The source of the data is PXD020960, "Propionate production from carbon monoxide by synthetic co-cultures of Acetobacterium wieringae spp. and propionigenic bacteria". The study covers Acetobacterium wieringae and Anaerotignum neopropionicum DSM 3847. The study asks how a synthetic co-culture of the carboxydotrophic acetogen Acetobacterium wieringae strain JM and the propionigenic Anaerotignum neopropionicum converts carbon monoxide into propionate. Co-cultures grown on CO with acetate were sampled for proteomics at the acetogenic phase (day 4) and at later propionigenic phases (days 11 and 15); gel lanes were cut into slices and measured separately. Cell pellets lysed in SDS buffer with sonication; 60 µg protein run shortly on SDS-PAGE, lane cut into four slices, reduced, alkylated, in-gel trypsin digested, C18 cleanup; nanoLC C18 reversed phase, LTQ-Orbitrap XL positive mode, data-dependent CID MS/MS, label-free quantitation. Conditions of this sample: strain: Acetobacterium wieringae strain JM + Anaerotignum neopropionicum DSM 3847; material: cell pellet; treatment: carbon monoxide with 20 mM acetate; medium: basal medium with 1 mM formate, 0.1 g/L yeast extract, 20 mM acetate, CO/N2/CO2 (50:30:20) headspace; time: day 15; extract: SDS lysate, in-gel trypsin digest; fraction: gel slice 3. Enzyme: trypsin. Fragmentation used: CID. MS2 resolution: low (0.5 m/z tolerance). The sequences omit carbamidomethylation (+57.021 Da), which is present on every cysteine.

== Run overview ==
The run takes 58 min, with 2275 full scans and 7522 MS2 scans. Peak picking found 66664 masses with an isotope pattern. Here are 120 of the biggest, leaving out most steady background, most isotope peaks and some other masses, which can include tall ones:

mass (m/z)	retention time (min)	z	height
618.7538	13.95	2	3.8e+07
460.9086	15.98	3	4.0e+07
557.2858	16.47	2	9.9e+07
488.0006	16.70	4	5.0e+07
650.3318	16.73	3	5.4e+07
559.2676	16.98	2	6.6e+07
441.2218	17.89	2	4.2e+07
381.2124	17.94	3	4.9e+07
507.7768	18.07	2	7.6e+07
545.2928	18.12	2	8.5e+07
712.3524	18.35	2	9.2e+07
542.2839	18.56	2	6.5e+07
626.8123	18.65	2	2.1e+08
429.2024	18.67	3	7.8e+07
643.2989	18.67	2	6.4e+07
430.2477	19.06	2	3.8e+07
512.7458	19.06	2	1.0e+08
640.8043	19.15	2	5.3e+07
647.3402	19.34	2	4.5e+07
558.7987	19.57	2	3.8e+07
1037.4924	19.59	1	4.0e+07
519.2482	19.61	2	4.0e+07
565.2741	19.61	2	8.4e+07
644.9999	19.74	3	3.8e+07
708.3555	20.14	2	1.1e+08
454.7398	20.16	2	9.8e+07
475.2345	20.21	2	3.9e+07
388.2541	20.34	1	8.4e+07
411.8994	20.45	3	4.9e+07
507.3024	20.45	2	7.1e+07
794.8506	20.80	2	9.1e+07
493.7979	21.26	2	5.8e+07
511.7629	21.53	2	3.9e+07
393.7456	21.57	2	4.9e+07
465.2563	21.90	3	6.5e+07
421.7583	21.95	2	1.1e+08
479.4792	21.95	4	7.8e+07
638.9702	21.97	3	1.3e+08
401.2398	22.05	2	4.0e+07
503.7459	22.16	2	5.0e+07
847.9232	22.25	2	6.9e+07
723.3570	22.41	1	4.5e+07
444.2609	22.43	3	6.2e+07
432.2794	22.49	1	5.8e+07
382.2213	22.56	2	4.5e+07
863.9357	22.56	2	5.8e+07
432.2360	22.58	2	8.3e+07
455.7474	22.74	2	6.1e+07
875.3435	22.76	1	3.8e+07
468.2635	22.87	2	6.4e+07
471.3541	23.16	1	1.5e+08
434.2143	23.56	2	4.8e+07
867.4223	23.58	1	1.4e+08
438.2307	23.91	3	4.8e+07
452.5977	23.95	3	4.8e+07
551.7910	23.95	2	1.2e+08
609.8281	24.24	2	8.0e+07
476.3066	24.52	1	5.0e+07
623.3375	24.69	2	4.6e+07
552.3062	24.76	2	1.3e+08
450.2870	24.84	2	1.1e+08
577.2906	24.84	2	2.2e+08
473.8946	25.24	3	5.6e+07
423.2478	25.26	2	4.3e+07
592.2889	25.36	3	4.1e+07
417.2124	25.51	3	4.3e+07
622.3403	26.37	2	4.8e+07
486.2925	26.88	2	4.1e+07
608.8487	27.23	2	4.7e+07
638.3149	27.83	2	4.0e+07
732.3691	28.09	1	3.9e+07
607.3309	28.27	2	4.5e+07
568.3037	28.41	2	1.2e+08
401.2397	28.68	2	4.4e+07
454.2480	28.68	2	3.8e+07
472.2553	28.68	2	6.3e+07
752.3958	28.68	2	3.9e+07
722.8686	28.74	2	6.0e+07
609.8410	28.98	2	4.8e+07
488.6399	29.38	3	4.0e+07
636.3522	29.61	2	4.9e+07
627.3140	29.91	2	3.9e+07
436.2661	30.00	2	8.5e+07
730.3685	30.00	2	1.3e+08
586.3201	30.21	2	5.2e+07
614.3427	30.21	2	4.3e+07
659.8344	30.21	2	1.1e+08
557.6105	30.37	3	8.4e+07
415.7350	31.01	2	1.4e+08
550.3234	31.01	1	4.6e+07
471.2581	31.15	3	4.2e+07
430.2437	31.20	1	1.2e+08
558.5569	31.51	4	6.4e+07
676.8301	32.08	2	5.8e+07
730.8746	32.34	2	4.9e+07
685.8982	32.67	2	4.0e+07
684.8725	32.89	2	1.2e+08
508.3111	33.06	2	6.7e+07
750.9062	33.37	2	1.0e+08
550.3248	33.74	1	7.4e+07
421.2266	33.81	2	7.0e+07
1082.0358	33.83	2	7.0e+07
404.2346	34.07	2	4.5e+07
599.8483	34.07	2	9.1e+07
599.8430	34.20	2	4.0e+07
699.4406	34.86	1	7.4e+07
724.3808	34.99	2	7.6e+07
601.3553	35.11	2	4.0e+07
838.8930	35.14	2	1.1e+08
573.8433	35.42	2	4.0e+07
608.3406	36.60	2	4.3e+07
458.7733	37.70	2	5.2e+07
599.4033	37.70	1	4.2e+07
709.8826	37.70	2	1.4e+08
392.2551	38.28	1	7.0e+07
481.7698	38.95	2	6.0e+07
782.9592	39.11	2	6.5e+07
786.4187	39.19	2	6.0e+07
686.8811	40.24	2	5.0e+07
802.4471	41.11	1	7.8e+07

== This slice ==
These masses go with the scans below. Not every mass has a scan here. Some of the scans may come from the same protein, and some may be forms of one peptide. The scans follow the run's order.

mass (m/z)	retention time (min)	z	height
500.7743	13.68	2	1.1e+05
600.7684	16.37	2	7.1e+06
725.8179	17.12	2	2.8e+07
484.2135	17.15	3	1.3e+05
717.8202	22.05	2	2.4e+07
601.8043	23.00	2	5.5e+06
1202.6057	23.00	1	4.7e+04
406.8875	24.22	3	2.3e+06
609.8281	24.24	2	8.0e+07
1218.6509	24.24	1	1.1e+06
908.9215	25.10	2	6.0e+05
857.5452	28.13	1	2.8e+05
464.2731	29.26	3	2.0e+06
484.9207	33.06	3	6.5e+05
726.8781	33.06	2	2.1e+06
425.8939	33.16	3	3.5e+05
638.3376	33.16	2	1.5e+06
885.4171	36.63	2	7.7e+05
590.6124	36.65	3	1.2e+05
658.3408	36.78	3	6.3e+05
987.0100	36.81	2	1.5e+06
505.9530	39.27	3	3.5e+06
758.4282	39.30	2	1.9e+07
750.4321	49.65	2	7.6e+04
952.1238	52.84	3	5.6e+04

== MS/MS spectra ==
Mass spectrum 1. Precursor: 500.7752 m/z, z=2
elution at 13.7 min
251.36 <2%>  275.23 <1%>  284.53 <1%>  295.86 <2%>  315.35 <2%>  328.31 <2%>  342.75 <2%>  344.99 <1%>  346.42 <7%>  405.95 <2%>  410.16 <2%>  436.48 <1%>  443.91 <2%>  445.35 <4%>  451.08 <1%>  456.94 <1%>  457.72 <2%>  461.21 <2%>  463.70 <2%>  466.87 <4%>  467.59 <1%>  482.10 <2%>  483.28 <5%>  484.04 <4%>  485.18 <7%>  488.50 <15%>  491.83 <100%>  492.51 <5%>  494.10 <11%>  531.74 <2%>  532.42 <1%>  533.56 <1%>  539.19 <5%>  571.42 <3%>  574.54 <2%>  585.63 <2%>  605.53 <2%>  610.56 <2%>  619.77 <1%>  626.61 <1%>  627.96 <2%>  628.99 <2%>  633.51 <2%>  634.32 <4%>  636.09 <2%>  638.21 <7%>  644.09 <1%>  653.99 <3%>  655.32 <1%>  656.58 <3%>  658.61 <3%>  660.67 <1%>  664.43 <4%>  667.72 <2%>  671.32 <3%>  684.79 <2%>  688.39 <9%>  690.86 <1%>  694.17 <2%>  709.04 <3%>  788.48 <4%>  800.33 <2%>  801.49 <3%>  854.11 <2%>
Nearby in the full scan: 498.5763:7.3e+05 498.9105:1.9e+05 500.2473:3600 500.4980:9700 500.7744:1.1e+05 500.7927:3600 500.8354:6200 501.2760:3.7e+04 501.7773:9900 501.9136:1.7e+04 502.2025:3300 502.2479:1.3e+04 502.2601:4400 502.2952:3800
Best match: QAINEVAQK [very strong, 99%]
From: phosphoenolpyruvate--glycerone phosphotransferase (dhaL, A0A5D0WWJ0, Acetobacterium wieringae)
Ions assigned:
346.42 → y3
445.35 → y4
491.83 → parent-H2O^2+
539.19 → b5-NH3
671.32 → y6-NH3
688.39 → y6
801.49 → y7

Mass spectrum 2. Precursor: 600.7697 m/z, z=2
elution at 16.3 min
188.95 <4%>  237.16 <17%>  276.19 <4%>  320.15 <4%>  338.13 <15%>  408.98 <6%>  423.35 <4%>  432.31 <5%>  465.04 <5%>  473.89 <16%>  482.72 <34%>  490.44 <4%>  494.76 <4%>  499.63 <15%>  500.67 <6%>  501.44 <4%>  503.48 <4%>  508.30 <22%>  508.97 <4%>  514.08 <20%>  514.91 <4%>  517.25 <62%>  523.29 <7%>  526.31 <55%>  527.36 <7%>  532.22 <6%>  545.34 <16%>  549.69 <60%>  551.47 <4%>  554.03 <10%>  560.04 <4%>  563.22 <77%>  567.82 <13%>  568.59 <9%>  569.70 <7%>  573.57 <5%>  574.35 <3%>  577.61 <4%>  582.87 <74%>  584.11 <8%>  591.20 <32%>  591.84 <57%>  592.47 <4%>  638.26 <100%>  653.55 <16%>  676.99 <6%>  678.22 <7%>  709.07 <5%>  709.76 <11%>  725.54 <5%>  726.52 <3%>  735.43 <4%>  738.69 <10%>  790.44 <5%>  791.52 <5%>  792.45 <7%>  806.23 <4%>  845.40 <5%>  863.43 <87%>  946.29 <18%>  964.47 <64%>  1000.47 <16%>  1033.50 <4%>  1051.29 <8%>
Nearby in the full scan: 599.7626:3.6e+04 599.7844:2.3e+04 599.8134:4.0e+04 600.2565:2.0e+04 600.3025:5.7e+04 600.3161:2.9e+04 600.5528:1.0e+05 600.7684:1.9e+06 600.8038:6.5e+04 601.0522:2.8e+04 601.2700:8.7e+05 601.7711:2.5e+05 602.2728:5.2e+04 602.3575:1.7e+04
Best match: SIGHQDPGATSM [very strong, 99%]
From: phosphoenolpyruvate--glycerone phosphotransferase (dhaL, A0A5D0WWJ0, Acetobacterium wieringae)
Ions assigned:
237.16 → y2
320.15 → y3-H2O
338.13 → y3
473.89 → b10-H2O^2+
482.72 → b10^2+
523.29 → b5
526.31 → b11^2+
545.34 → y6-H2O
563.22 → y6
591.84 → parent-H2O^2+
638.26 → b6
678.22 → y7
735.43 → b7
792.45 → b8
845.40 → b9-H2O
863.43 → b9
964.47 → b10
1000.47 → y10
1033.50 → b11-H2O

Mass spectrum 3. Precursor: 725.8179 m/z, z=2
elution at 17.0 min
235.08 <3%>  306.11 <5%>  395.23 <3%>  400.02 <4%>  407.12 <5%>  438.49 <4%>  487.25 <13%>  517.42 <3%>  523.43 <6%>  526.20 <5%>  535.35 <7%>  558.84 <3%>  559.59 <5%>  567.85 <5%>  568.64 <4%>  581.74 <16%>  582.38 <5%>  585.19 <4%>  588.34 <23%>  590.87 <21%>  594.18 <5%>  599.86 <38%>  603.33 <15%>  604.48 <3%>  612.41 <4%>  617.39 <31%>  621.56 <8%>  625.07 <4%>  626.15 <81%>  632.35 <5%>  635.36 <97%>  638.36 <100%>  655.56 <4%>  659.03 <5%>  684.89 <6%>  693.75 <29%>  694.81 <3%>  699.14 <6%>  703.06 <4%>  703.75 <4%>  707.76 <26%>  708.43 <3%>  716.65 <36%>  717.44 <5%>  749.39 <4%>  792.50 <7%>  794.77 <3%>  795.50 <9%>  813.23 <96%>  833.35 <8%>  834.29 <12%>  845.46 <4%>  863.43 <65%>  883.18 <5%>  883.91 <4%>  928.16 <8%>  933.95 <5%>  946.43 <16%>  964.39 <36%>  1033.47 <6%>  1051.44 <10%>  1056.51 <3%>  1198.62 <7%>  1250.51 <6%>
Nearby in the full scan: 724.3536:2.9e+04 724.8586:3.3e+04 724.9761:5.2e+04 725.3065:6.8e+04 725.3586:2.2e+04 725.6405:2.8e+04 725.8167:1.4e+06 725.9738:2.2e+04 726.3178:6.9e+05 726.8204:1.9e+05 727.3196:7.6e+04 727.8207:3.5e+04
Against scan 2, the neutral mass is about 250.10 Da heavier. Recurring here: that scan's b5, b6, b8, b9 and b10. Moved by the same mass: scan 2's y2 to 487.25 (y4 here), y3 to 588.34 (y5 here), y6 to 813.23 (y8 here), y10 to 1250.51 (y12 here).
Best match: SIGHQDPGATSM(ox)AY [very strong, 99%]
From: phosphoenolpyruvate--glycerone phosphotransferase (dhaL, A0A5D0WWJ0, Acetobacterium wieringae)
Ions assigned:
235.08 → y2-H2O
395.23 → b4
400.02 → y3
487.25 → y4
523.43 → b5
588.34 → y5
590.87 → b12-H2O^2+
599.86 → b12^2+
626.15 → y12^2+
635.36 → b13^2+
638.36 → b6
792.50 → b8
795.50 → y8-H2O
813.23 → y8
845.46 → b9-H2O
863.43 → b9
946.43 → b10-H2O
964.39 → b10
1033.47 → b11-H2O
1051.44 → b11
1056.51 → y10
1198.62 → b12
1250.51 → y12

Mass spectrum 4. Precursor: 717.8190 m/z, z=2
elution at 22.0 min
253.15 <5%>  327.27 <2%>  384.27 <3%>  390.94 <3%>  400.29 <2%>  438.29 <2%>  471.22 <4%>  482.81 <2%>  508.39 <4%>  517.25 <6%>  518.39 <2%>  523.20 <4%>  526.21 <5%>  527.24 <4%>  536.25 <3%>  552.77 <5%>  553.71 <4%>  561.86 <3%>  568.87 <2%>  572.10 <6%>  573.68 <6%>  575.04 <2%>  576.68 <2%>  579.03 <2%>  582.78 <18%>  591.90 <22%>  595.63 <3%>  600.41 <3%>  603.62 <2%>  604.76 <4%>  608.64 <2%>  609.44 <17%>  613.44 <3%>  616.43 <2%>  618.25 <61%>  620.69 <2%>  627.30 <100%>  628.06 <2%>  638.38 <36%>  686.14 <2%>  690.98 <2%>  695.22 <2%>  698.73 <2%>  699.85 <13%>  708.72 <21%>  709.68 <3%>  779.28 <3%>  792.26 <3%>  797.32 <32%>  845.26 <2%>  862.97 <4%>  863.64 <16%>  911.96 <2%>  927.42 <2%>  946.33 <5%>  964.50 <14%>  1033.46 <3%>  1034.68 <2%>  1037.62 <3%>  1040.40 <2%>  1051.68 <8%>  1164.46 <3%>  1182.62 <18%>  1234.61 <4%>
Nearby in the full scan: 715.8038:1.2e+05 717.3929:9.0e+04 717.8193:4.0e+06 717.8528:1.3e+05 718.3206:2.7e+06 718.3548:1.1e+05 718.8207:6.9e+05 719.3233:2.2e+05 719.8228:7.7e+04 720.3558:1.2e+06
Against scan 3, this peptide measures about 16.00 Da lighter. The peaks in common include that scan's b5, b6, b8, b9, b10 and b11. Moved by the same mass, divided by the ion's charge: scan 3's b12 to 1182.62, b12^2+ to 591.90, b13^2+ to 627.30, y3 to 384.27, y4 to 471.22.
Best match: SIGHQDPGATSMAY [very strong, 99%]
From: phosphoenolpyruvate--glycerone phosphotransferase (dhaL, A0A5D0WWJ0, Acetobacterium wieringae)
Ions assigned:
253.15 → y2
384.27 → y3
471.22 → y4
523.20 → b5
572.10 → y5
582.78 → b12-H2O^2+
591.90 → b12^2+
618.25 → y12^2+
627.30 → b13^2+
638.38 → b6
708.72 → parent-H2O^2+
779.28 → y8-H2O
792.26 → b8
797.32 → y8
863.64 → b9
946.33 → b10-H2O
964.50 → b10
1033.46 → b11-H2O
1040.40 → y10
1051.68 → b11
1164.46 → b12-H2O
1182.62 → b12
1234.61 → y12

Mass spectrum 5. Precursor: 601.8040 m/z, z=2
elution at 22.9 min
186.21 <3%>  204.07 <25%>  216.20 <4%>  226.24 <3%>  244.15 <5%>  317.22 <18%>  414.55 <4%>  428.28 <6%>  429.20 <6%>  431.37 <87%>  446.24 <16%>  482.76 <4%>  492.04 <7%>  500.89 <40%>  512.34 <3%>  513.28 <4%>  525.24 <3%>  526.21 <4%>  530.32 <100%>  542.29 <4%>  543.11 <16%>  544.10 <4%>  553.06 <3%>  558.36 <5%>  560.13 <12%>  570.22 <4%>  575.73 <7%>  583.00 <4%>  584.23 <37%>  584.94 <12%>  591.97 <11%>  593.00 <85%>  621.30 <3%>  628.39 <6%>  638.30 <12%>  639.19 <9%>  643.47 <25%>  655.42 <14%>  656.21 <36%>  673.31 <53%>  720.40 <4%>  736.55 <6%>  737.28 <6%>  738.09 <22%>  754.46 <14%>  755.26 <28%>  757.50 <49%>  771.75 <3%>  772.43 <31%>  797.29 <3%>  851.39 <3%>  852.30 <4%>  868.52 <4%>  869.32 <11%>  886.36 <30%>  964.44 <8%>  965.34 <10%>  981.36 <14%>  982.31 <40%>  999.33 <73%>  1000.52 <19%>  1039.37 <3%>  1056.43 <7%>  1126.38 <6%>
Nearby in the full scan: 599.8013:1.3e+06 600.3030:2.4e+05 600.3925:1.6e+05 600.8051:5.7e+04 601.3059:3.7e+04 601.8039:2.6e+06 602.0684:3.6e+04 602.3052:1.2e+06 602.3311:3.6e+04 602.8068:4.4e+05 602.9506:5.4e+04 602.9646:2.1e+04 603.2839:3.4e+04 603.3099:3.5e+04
Best match: SDNENIVNIGK [very strong, 99%]
From: FMN reductase (nfrA2, A0A136WGZ6, Anaerotignum neopropionicum)
Ions assigned:
186.21 → y2-H2O
204.07 → y2
317.22 → y3 or b3
428.28 → b4-H2O
431.37 → y4
446.24 → b4
500.89 → y9^2+
512.34 → y5-H2O
513.28 → y5-NH3
530.32 → y5
542.29 → b5-H2O
543.11 → b5-NH3
544.10 → b5-NH3 13C
558.36 → y10^2+
560.13 → b5
593.00 → parent-H2O^2+
643.47 → y6
655.42 → b6-H2O
656.21 → b6-NH3
673.31 → b6
754.46 → b7-H2O
755.26 → b7-NH3
757.50 → y7
772.43 → b7
869.32 → b8-NH3
886.36 → y8 or b8
981.36 → b9-H2O
999.33 → b9
1039.37 → b10-NH3
1056.43 → b10

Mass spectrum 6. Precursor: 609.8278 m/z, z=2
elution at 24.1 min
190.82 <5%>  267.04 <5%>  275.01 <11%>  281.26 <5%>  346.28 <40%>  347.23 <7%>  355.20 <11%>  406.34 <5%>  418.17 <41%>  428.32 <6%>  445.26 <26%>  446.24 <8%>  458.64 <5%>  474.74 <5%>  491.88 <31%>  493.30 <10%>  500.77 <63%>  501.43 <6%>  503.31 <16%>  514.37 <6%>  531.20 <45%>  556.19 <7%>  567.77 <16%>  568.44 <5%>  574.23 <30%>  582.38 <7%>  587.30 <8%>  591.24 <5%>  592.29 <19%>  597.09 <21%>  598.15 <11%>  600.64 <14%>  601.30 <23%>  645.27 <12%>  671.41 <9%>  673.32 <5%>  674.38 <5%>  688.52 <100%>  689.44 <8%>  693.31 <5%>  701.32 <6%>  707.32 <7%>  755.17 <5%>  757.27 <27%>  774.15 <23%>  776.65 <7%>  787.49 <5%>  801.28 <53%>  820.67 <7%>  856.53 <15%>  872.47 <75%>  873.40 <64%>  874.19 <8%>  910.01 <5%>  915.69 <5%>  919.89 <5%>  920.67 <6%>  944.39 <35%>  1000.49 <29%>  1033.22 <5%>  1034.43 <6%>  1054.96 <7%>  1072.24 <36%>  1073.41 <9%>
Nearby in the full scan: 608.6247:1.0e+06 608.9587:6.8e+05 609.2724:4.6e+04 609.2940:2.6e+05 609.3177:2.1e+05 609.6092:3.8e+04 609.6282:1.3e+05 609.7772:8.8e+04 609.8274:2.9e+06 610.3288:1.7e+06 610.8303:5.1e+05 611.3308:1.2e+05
Against scan 1, the neutral mass is about 218.11 Da heavier. Shared peaks include scan 1's y3, y4 and y7.
Best match: AFQAINEVAQK [very strong, 99%]
From: phosphoenolpyruvate--glycerone phosphotransferase (dhaL, A0A5D0WWJ0, Acetobacterium wieringae)
Ions assigned:
275.01 → y2
346.28 → y3
418.17 → b4
445.26 → y4
446.24 → y4 13C
500.77 → y9^2+
531.20 → b5
556.19 → y5-H2O
574.23 → y5
600.64 → parent-H2O^2+
645.27 → b6
757.27 → b7-NH3
801.28 → y7
872.47 → y8
944.39 → b9
1000.49 → y9

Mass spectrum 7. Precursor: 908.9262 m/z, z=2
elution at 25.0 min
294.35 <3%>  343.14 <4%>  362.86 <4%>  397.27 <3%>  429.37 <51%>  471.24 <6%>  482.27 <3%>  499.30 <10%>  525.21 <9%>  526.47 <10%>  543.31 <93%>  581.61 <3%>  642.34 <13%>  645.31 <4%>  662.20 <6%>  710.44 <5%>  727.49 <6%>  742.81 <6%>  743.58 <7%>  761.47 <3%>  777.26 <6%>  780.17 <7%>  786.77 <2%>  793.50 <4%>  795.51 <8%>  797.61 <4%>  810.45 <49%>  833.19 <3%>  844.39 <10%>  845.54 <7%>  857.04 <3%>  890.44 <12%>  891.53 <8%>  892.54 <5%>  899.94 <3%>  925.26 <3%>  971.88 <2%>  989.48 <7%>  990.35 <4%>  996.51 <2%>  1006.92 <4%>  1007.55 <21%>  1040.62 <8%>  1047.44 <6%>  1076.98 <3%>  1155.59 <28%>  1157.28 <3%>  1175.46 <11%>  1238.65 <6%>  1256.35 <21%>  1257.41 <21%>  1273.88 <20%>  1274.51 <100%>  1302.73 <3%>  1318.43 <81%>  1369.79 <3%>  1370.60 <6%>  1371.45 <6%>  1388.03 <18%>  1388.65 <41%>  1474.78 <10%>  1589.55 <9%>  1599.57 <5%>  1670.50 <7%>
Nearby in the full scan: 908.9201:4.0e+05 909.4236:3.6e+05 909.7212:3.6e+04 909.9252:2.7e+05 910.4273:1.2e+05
Best match: NIDGVYDDDPAVNPNAK [very strong, 99%]
From: Uridylate kinase (pyrH, A0A136WFH0, Anaerotignum neopropionicum)
Ions assigned:
343.14 → b3
429.37 → y4
471.24 → a5
482.27 → b5-NH3
499.30 → b5
525.21 → y5-H2O
526.47 → y5-NH3
543.31 → y5
642.34 → y6
645.31 → b6-NH3
662.20 → b6
777.26 → b7
793.50 → y8-NH3
795.51 → y15^2+
810.45 → y8
899.94 → parent-H2O^2+
989.48 → b9-H2O
1007.55 → b9
1040.62 → y10
1155.59 → y11
1175.46 → b11
1257.41 → b12-NH3
1274.51 → b12
1318.43 → y12
1370.60 → b13-H2O
1371.45 → b13-NH3
1388.65 → b13
1474.78 → y14
1589.55 → y15
1599.57 → b15

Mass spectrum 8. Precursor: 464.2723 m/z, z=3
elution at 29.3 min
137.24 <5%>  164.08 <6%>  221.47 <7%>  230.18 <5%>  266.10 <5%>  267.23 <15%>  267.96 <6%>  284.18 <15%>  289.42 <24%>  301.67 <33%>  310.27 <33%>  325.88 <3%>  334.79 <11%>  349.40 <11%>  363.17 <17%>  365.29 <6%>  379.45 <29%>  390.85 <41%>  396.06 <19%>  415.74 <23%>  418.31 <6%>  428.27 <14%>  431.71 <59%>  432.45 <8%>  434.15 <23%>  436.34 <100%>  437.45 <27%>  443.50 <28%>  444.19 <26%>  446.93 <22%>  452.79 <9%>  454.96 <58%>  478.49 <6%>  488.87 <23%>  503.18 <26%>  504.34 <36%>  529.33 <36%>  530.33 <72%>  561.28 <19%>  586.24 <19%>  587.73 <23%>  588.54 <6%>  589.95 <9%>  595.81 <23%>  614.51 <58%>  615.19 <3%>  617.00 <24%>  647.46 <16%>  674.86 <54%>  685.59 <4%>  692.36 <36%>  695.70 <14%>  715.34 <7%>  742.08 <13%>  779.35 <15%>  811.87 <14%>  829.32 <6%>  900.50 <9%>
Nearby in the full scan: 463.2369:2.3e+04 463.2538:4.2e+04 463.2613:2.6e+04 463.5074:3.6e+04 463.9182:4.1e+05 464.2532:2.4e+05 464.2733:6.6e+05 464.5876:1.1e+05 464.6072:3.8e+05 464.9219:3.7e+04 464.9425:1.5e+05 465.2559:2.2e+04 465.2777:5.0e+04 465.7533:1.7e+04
Best match: unknown

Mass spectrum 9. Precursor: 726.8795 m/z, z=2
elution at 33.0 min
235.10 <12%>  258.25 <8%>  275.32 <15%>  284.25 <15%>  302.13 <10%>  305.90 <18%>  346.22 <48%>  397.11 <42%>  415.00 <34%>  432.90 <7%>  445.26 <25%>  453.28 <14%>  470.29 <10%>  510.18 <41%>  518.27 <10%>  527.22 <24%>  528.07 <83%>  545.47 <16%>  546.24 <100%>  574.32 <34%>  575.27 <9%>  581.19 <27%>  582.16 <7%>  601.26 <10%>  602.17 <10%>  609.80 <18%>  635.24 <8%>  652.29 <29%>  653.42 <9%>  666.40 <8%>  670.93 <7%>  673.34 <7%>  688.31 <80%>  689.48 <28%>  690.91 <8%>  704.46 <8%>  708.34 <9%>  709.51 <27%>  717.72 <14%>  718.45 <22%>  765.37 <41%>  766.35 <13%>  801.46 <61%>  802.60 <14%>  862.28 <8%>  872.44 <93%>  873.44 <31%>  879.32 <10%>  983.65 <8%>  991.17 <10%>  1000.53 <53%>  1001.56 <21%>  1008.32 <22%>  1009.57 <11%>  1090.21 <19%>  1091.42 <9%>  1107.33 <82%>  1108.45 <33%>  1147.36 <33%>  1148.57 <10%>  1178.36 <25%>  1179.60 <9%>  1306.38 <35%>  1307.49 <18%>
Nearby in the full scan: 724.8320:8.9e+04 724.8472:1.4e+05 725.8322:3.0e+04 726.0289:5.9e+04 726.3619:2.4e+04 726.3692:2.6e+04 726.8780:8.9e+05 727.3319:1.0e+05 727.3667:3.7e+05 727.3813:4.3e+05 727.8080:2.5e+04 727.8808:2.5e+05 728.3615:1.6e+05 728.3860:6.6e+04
Relative to scan 6, the neutral mass is about 234.10 Da heavier. Shared peaks include scan 6's y3, y4, y5, y7, y8 and y9. Moved by the same mass: that scan's b4 to 652.29 (b6 here), b5 to 765.37 (b7 here), b6 to 879.32 (b8 here).
Best match: AYAFQAINEVAQK [very strong, 99%]
From: phosphoenolpyruvate--glycerone phosphotransferase (dhaL, A0A5D0WWJ0, Acetobacterium wieringae)
Ions assigned:
235.10 → b2
346.22 → y3
445.26 → y4
453.28 → b4
574.32 → y5
575.27 → y5 13C
581.19 → b5
582.16 → b5 13C
609.80 → y11^2+
635.24 → b6-NH3
652.29 → b6
653.42 → b6 13C
688.31 → y6
689.48 → y6 13C
717.72 → parent-H2O^2+
765.37 → b7
766.35 → b7 13C
801.46 → y7
802.60 → y7 13C
872.44 → y8
873.44 → y8 13C
879.32 → b8
1000.53 → y9
1001.56 → y9 13C
1008.32 → b9

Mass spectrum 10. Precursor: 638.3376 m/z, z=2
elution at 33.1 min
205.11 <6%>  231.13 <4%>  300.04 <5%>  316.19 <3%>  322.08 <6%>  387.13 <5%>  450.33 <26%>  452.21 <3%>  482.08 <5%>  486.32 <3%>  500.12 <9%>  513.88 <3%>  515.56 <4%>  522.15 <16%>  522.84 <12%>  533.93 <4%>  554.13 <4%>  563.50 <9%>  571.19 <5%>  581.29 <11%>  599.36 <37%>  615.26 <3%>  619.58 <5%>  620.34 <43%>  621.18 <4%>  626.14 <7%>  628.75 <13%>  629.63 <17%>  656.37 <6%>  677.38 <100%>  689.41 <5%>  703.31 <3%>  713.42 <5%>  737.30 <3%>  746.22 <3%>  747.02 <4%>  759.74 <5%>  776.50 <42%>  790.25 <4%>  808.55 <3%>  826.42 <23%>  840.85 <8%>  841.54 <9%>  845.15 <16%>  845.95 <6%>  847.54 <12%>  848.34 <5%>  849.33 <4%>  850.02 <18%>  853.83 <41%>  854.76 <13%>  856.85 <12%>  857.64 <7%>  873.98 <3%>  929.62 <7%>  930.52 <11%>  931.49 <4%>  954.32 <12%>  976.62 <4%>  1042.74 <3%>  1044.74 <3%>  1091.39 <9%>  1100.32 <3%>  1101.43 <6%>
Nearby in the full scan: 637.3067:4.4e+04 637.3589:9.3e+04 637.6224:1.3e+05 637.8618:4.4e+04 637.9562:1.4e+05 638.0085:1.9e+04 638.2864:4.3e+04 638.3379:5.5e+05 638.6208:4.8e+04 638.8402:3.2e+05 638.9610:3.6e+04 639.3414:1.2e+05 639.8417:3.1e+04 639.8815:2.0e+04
Best match: ALDEAVGGIQFR [very strong, 99%]
From: phosphoenolpyruvate--glycerone phosphotransferase (dhaL, A0A5D0WWJ0, Acetobacterium wieringae)
Ions assigned:
300.04 → b3
322.08 → y2
450.33 → y3
482.08 → b5-H2O
500.12 → b5
563.50 → y4
581.29 → b6-H2O
599.36 → b6
620.34 → y5
621.18 → y5 13C
629.63 → parent-H2O^2+
656.37 → b7
677.38 → y6
713.42 → b8
776.50 → y7
808.55 → b9-H2O
826.42 → b9
847.54 → y8
954.32 → b10
976.62 → y9
1091.39 → y10
1101.43 → b11

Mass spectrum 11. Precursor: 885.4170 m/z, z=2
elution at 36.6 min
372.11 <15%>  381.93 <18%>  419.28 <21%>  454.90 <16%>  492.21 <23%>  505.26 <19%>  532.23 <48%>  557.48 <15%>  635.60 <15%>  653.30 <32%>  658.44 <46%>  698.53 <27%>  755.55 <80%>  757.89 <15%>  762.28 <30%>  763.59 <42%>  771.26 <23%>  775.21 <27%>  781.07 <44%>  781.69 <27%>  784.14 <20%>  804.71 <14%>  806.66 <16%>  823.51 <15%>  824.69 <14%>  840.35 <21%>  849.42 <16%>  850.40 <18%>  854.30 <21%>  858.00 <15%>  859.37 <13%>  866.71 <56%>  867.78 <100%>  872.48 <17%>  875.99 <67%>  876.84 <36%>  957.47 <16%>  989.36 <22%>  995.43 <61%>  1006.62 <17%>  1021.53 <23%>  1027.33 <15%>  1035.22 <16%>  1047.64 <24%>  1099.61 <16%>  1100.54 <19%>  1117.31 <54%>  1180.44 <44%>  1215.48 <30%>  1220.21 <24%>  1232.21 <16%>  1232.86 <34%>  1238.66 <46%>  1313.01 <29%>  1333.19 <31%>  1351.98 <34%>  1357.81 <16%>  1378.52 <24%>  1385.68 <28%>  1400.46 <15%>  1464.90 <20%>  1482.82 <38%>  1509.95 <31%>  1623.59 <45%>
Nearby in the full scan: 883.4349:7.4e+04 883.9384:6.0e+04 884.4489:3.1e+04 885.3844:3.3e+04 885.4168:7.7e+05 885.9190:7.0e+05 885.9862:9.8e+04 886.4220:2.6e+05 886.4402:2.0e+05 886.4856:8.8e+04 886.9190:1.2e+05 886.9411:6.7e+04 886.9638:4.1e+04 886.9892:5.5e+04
Best match: ASEMLNETLQDYDLK [very strong, 99%]
From: DUF47 family protein (FXB42_10135, A0A5D0WK38, Acetobacterium wieringae)
Ions assigned:
419.28 → b4
532.23 → b5
653.30 → y5
775.21 → b7
781.07 → y6
806.66 → y13^2+
859.37 → b8-NH3
989.36 → b9
995.43 → y8
1099.61 → b10-H2O
1100.54 → b10-NH3
1117.31 → b10
1215.48 → b11-NH3
1238.66 → y10
1351.98 → y11
1378.52 → b12-NH3
1482.82 → y12
1623.59 → b14

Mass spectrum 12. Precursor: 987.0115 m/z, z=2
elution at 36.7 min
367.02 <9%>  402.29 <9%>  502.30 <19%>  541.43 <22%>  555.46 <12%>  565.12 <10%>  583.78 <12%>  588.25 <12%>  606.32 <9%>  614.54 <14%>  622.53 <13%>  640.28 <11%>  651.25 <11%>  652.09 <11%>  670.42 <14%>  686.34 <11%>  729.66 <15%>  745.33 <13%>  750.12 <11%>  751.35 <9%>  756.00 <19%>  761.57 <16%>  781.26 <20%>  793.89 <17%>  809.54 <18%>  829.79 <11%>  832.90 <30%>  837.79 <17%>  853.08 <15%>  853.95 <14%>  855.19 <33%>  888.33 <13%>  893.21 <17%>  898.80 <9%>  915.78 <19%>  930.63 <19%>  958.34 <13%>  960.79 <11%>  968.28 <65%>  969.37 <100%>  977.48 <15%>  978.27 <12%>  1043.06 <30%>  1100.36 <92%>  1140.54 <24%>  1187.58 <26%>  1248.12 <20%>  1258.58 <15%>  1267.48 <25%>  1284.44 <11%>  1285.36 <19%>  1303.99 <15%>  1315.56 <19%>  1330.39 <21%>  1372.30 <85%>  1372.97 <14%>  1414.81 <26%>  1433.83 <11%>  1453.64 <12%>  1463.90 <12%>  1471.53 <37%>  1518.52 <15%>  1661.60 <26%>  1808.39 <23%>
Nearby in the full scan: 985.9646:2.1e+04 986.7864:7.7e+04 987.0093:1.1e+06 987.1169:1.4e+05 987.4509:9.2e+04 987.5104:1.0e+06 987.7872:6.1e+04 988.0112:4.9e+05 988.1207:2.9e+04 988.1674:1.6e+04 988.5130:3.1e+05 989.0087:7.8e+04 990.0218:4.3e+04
Best match: TLVSTVGGASGPLYGTAFM(ox)K [strong, 90%]
From: phosphoenolpyruvate--glycerone phosphotransferase (dhaL, A0A5D0WWJ0, Acetobacterium wieringae)
Ions assigned:
502.30 → b5
640.28 → b7-H2O
652.09 → y6-H2O
670.42 → y6
855.19 → b10-H2O
1043.06 → y9
1100.36 → y10
1140.54 → b13
1187.58 → y11
1258.58 → y12
1315.56 → y13
1372.30 → y14
1453.64 → y15-H2O
1471.53 → y15
1661.60 → b18-H2O

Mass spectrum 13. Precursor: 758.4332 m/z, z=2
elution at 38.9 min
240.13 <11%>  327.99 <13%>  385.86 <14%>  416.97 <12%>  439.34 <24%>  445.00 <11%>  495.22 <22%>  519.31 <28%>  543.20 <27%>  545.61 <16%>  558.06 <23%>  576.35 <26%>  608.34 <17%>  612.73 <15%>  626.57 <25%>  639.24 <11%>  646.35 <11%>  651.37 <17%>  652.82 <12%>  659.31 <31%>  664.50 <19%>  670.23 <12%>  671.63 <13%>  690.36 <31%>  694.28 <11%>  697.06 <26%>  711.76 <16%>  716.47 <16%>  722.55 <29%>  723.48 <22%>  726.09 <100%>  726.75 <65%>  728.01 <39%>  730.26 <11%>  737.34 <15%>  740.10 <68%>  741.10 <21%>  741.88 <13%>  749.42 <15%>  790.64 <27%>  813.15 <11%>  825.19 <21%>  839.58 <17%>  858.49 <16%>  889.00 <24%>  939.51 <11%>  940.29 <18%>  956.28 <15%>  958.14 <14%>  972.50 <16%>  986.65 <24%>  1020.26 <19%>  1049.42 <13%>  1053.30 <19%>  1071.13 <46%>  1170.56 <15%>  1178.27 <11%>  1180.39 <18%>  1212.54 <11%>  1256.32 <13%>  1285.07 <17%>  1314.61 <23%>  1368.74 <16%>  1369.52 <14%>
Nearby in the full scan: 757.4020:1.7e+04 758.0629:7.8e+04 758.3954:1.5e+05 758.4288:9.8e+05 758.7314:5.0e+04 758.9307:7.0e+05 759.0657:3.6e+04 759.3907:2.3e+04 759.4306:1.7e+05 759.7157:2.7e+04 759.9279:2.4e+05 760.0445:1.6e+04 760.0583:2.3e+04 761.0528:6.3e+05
Best match: TILDSM(ox)IPAINAIK [strong, 90%]
From: phosphoenolpyruvate--glycerone phosphotransferase (dhaL, A0A5D0WWJ0, Acetobacterium wieringae)
Ions assigned:
327.99 → b3
445.00 → y4
558.06 → y5
651.37 → y12^2+
659.31 → b6-H2O
726.09 → y7
749.42 → parent-H2O^2+
839.58 → y8
940.29 → b9-H2O
986.65 → y9
1170.56 → y11-H2O

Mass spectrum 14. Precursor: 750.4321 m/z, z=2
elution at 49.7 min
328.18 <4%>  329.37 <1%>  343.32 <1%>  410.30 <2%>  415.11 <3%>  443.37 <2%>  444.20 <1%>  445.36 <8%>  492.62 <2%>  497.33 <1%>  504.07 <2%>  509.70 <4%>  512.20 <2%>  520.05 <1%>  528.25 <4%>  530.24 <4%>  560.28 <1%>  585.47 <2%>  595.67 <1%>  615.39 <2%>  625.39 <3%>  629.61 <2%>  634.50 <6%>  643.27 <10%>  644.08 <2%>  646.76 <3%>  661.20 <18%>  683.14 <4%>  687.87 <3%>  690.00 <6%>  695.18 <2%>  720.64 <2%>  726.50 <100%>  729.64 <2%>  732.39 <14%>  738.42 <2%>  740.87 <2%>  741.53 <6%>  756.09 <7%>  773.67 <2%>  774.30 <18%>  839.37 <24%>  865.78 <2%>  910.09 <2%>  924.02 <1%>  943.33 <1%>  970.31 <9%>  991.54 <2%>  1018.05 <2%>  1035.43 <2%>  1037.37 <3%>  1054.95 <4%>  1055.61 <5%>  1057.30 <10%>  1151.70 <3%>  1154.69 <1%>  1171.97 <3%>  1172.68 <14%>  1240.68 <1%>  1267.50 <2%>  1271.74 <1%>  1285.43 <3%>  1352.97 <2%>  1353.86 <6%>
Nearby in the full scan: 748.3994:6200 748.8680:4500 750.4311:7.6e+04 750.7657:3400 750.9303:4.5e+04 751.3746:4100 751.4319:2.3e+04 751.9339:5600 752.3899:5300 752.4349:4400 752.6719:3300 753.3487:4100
Against scan 13, the neutral mass is about 16.00 Da lighter. Shared peaks include scan 13's b3, y4, y7 and y8. Shifted by that mass: that scan's y9 to 970.31.
Best match: TILDSMIPAINAIK [very strong, 99%]
From: phosphoenolpyruvate--glycerone phosphotransferase (dhaL, A0A5D0WWJ0, Acetobacterium wieringae)
Ions assigned:
328.18 → b3
415.11 → a4
443.37 → b4
445.36 → y4
530.24 → b5
643.27 → b6-H2O
644.08 → b6-H2O 13C
661.20 → b6
726.50 → y7
741.53 → parent-H2O^2+
774.30 → b7
839.37 → y8
970.31 → y9
1055.61 → b10
1057.30 → y10
1151.70 → b11-H2O
1172.68 → y11
1353.86 → b13

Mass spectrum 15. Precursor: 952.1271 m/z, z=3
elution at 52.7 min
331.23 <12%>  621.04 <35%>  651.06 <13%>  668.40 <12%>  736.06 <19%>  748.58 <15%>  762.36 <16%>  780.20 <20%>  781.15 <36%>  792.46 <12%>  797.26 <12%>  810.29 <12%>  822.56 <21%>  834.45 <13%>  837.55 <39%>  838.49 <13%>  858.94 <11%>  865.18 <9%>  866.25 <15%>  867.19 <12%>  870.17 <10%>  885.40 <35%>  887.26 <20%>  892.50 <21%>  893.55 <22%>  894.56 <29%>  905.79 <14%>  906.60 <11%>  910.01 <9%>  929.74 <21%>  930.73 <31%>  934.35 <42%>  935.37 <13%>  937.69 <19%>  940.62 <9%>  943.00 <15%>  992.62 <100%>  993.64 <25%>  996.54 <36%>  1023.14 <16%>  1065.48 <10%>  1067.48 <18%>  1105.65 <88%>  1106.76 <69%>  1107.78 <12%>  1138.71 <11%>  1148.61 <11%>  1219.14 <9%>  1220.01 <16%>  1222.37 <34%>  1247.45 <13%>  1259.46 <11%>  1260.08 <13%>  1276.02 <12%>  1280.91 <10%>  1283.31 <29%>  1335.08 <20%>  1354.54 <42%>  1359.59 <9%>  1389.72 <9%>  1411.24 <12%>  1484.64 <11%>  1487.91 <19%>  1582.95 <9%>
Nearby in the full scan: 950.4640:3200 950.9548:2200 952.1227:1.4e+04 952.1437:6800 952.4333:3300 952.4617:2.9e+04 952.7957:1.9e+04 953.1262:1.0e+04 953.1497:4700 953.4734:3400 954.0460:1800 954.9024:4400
Best match: ASLADGQTMAEALVAGETAAWNGVEYTK [strong, 90%]
From: phosphoenolpyruvate--glycerone phosphotransferase (dhaL, A0A5D0WWJ0, Acetobacterium wieringae)
Ions assigned:
792.46 → y7-H2O
810.29 → y7
858.94 → b18^2+
885.40 → b19-H2O^2+
894.56 → b19^2+
996.54 → y8
1023.14 → b21^2+
1067.48 → y9
1138.71 → y10
1222.37 → b25^2+
1259.46 → b13
1354.54 → b27^2+

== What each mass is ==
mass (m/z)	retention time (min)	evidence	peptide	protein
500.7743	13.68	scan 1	QAINEVAQK	dhaL
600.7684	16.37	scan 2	SIGHQDPGATSM	dhaL
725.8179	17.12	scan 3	SIGHQDPGATSM(ox)AY	dhaL
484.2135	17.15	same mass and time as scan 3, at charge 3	SIGHQDPGATSM(ox)AY	dhaL
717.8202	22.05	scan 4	SIGHQDPGATSMAY	dhaL
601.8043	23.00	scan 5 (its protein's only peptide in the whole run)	SDNENIVNIGK	nfrA2 (rests on one peptide)
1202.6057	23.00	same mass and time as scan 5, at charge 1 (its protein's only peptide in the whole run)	SDNENIVNIGK	nfrA2 (rests on one peptide)
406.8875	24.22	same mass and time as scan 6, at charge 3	AFQAINEVAQK	dhaL
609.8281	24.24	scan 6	AFQAINEVAQK	dhaL
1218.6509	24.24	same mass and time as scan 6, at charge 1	AFQAINEVAQK	dhaL
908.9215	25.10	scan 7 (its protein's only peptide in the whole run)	NIDGVYDDDPAVNPNAK	pyrH (rests on one peptide)
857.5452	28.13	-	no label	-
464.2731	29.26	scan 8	no label	-
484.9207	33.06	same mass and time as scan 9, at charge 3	AYAFQAINEVAQK	dhaL
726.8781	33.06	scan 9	AYAFQAINEVAQK	dhaL
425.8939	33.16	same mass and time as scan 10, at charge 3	ALDEAVGGIQFR	dhaL
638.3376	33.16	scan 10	ALDEAVGGIQFR	dhaL
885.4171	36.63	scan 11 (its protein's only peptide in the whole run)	ASEMLNETLQDYDLK	DUF47 family protein (A0A5D0WK38) (rests on one peptide)
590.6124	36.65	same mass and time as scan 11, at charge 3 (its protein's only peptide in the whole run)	ASEMLNETLQDYDLK	DUF47 family protein (A0A5D0WK38) (rests on one peptide)
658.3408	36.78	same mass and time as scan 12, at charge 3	TLVSTVGGASGPLYGTAFM(ox)K	dhaL
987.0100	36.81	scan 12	TLVSTVGGASGPLYGTAFM(ox)K	dhaL
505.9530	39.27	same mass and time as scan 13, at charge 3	TILDSM(ox)IPAINAIK	dhaL
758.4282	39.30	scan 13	TILDSM(ox)IPAINAIK	dhaL
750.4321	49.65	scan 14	TILDSMIPAINAIK	dhaL
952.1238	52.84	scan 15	ASLADGQTMAEALVAGETAAWNGVEYTK	dhaL

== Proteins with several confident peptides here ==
- Scans 1, 2, 3, 4, 6, 9, 10, 12, 13, 14 and 15: 9 peptides of phosphoenolpyruvate--glycerone phosphotransferase (dhaL, A0A5D0WWJ0, Acetobacterium wieringae). These scans cover residues 70-89, 108-119, 128-169 and 185-209 of its 212 residues.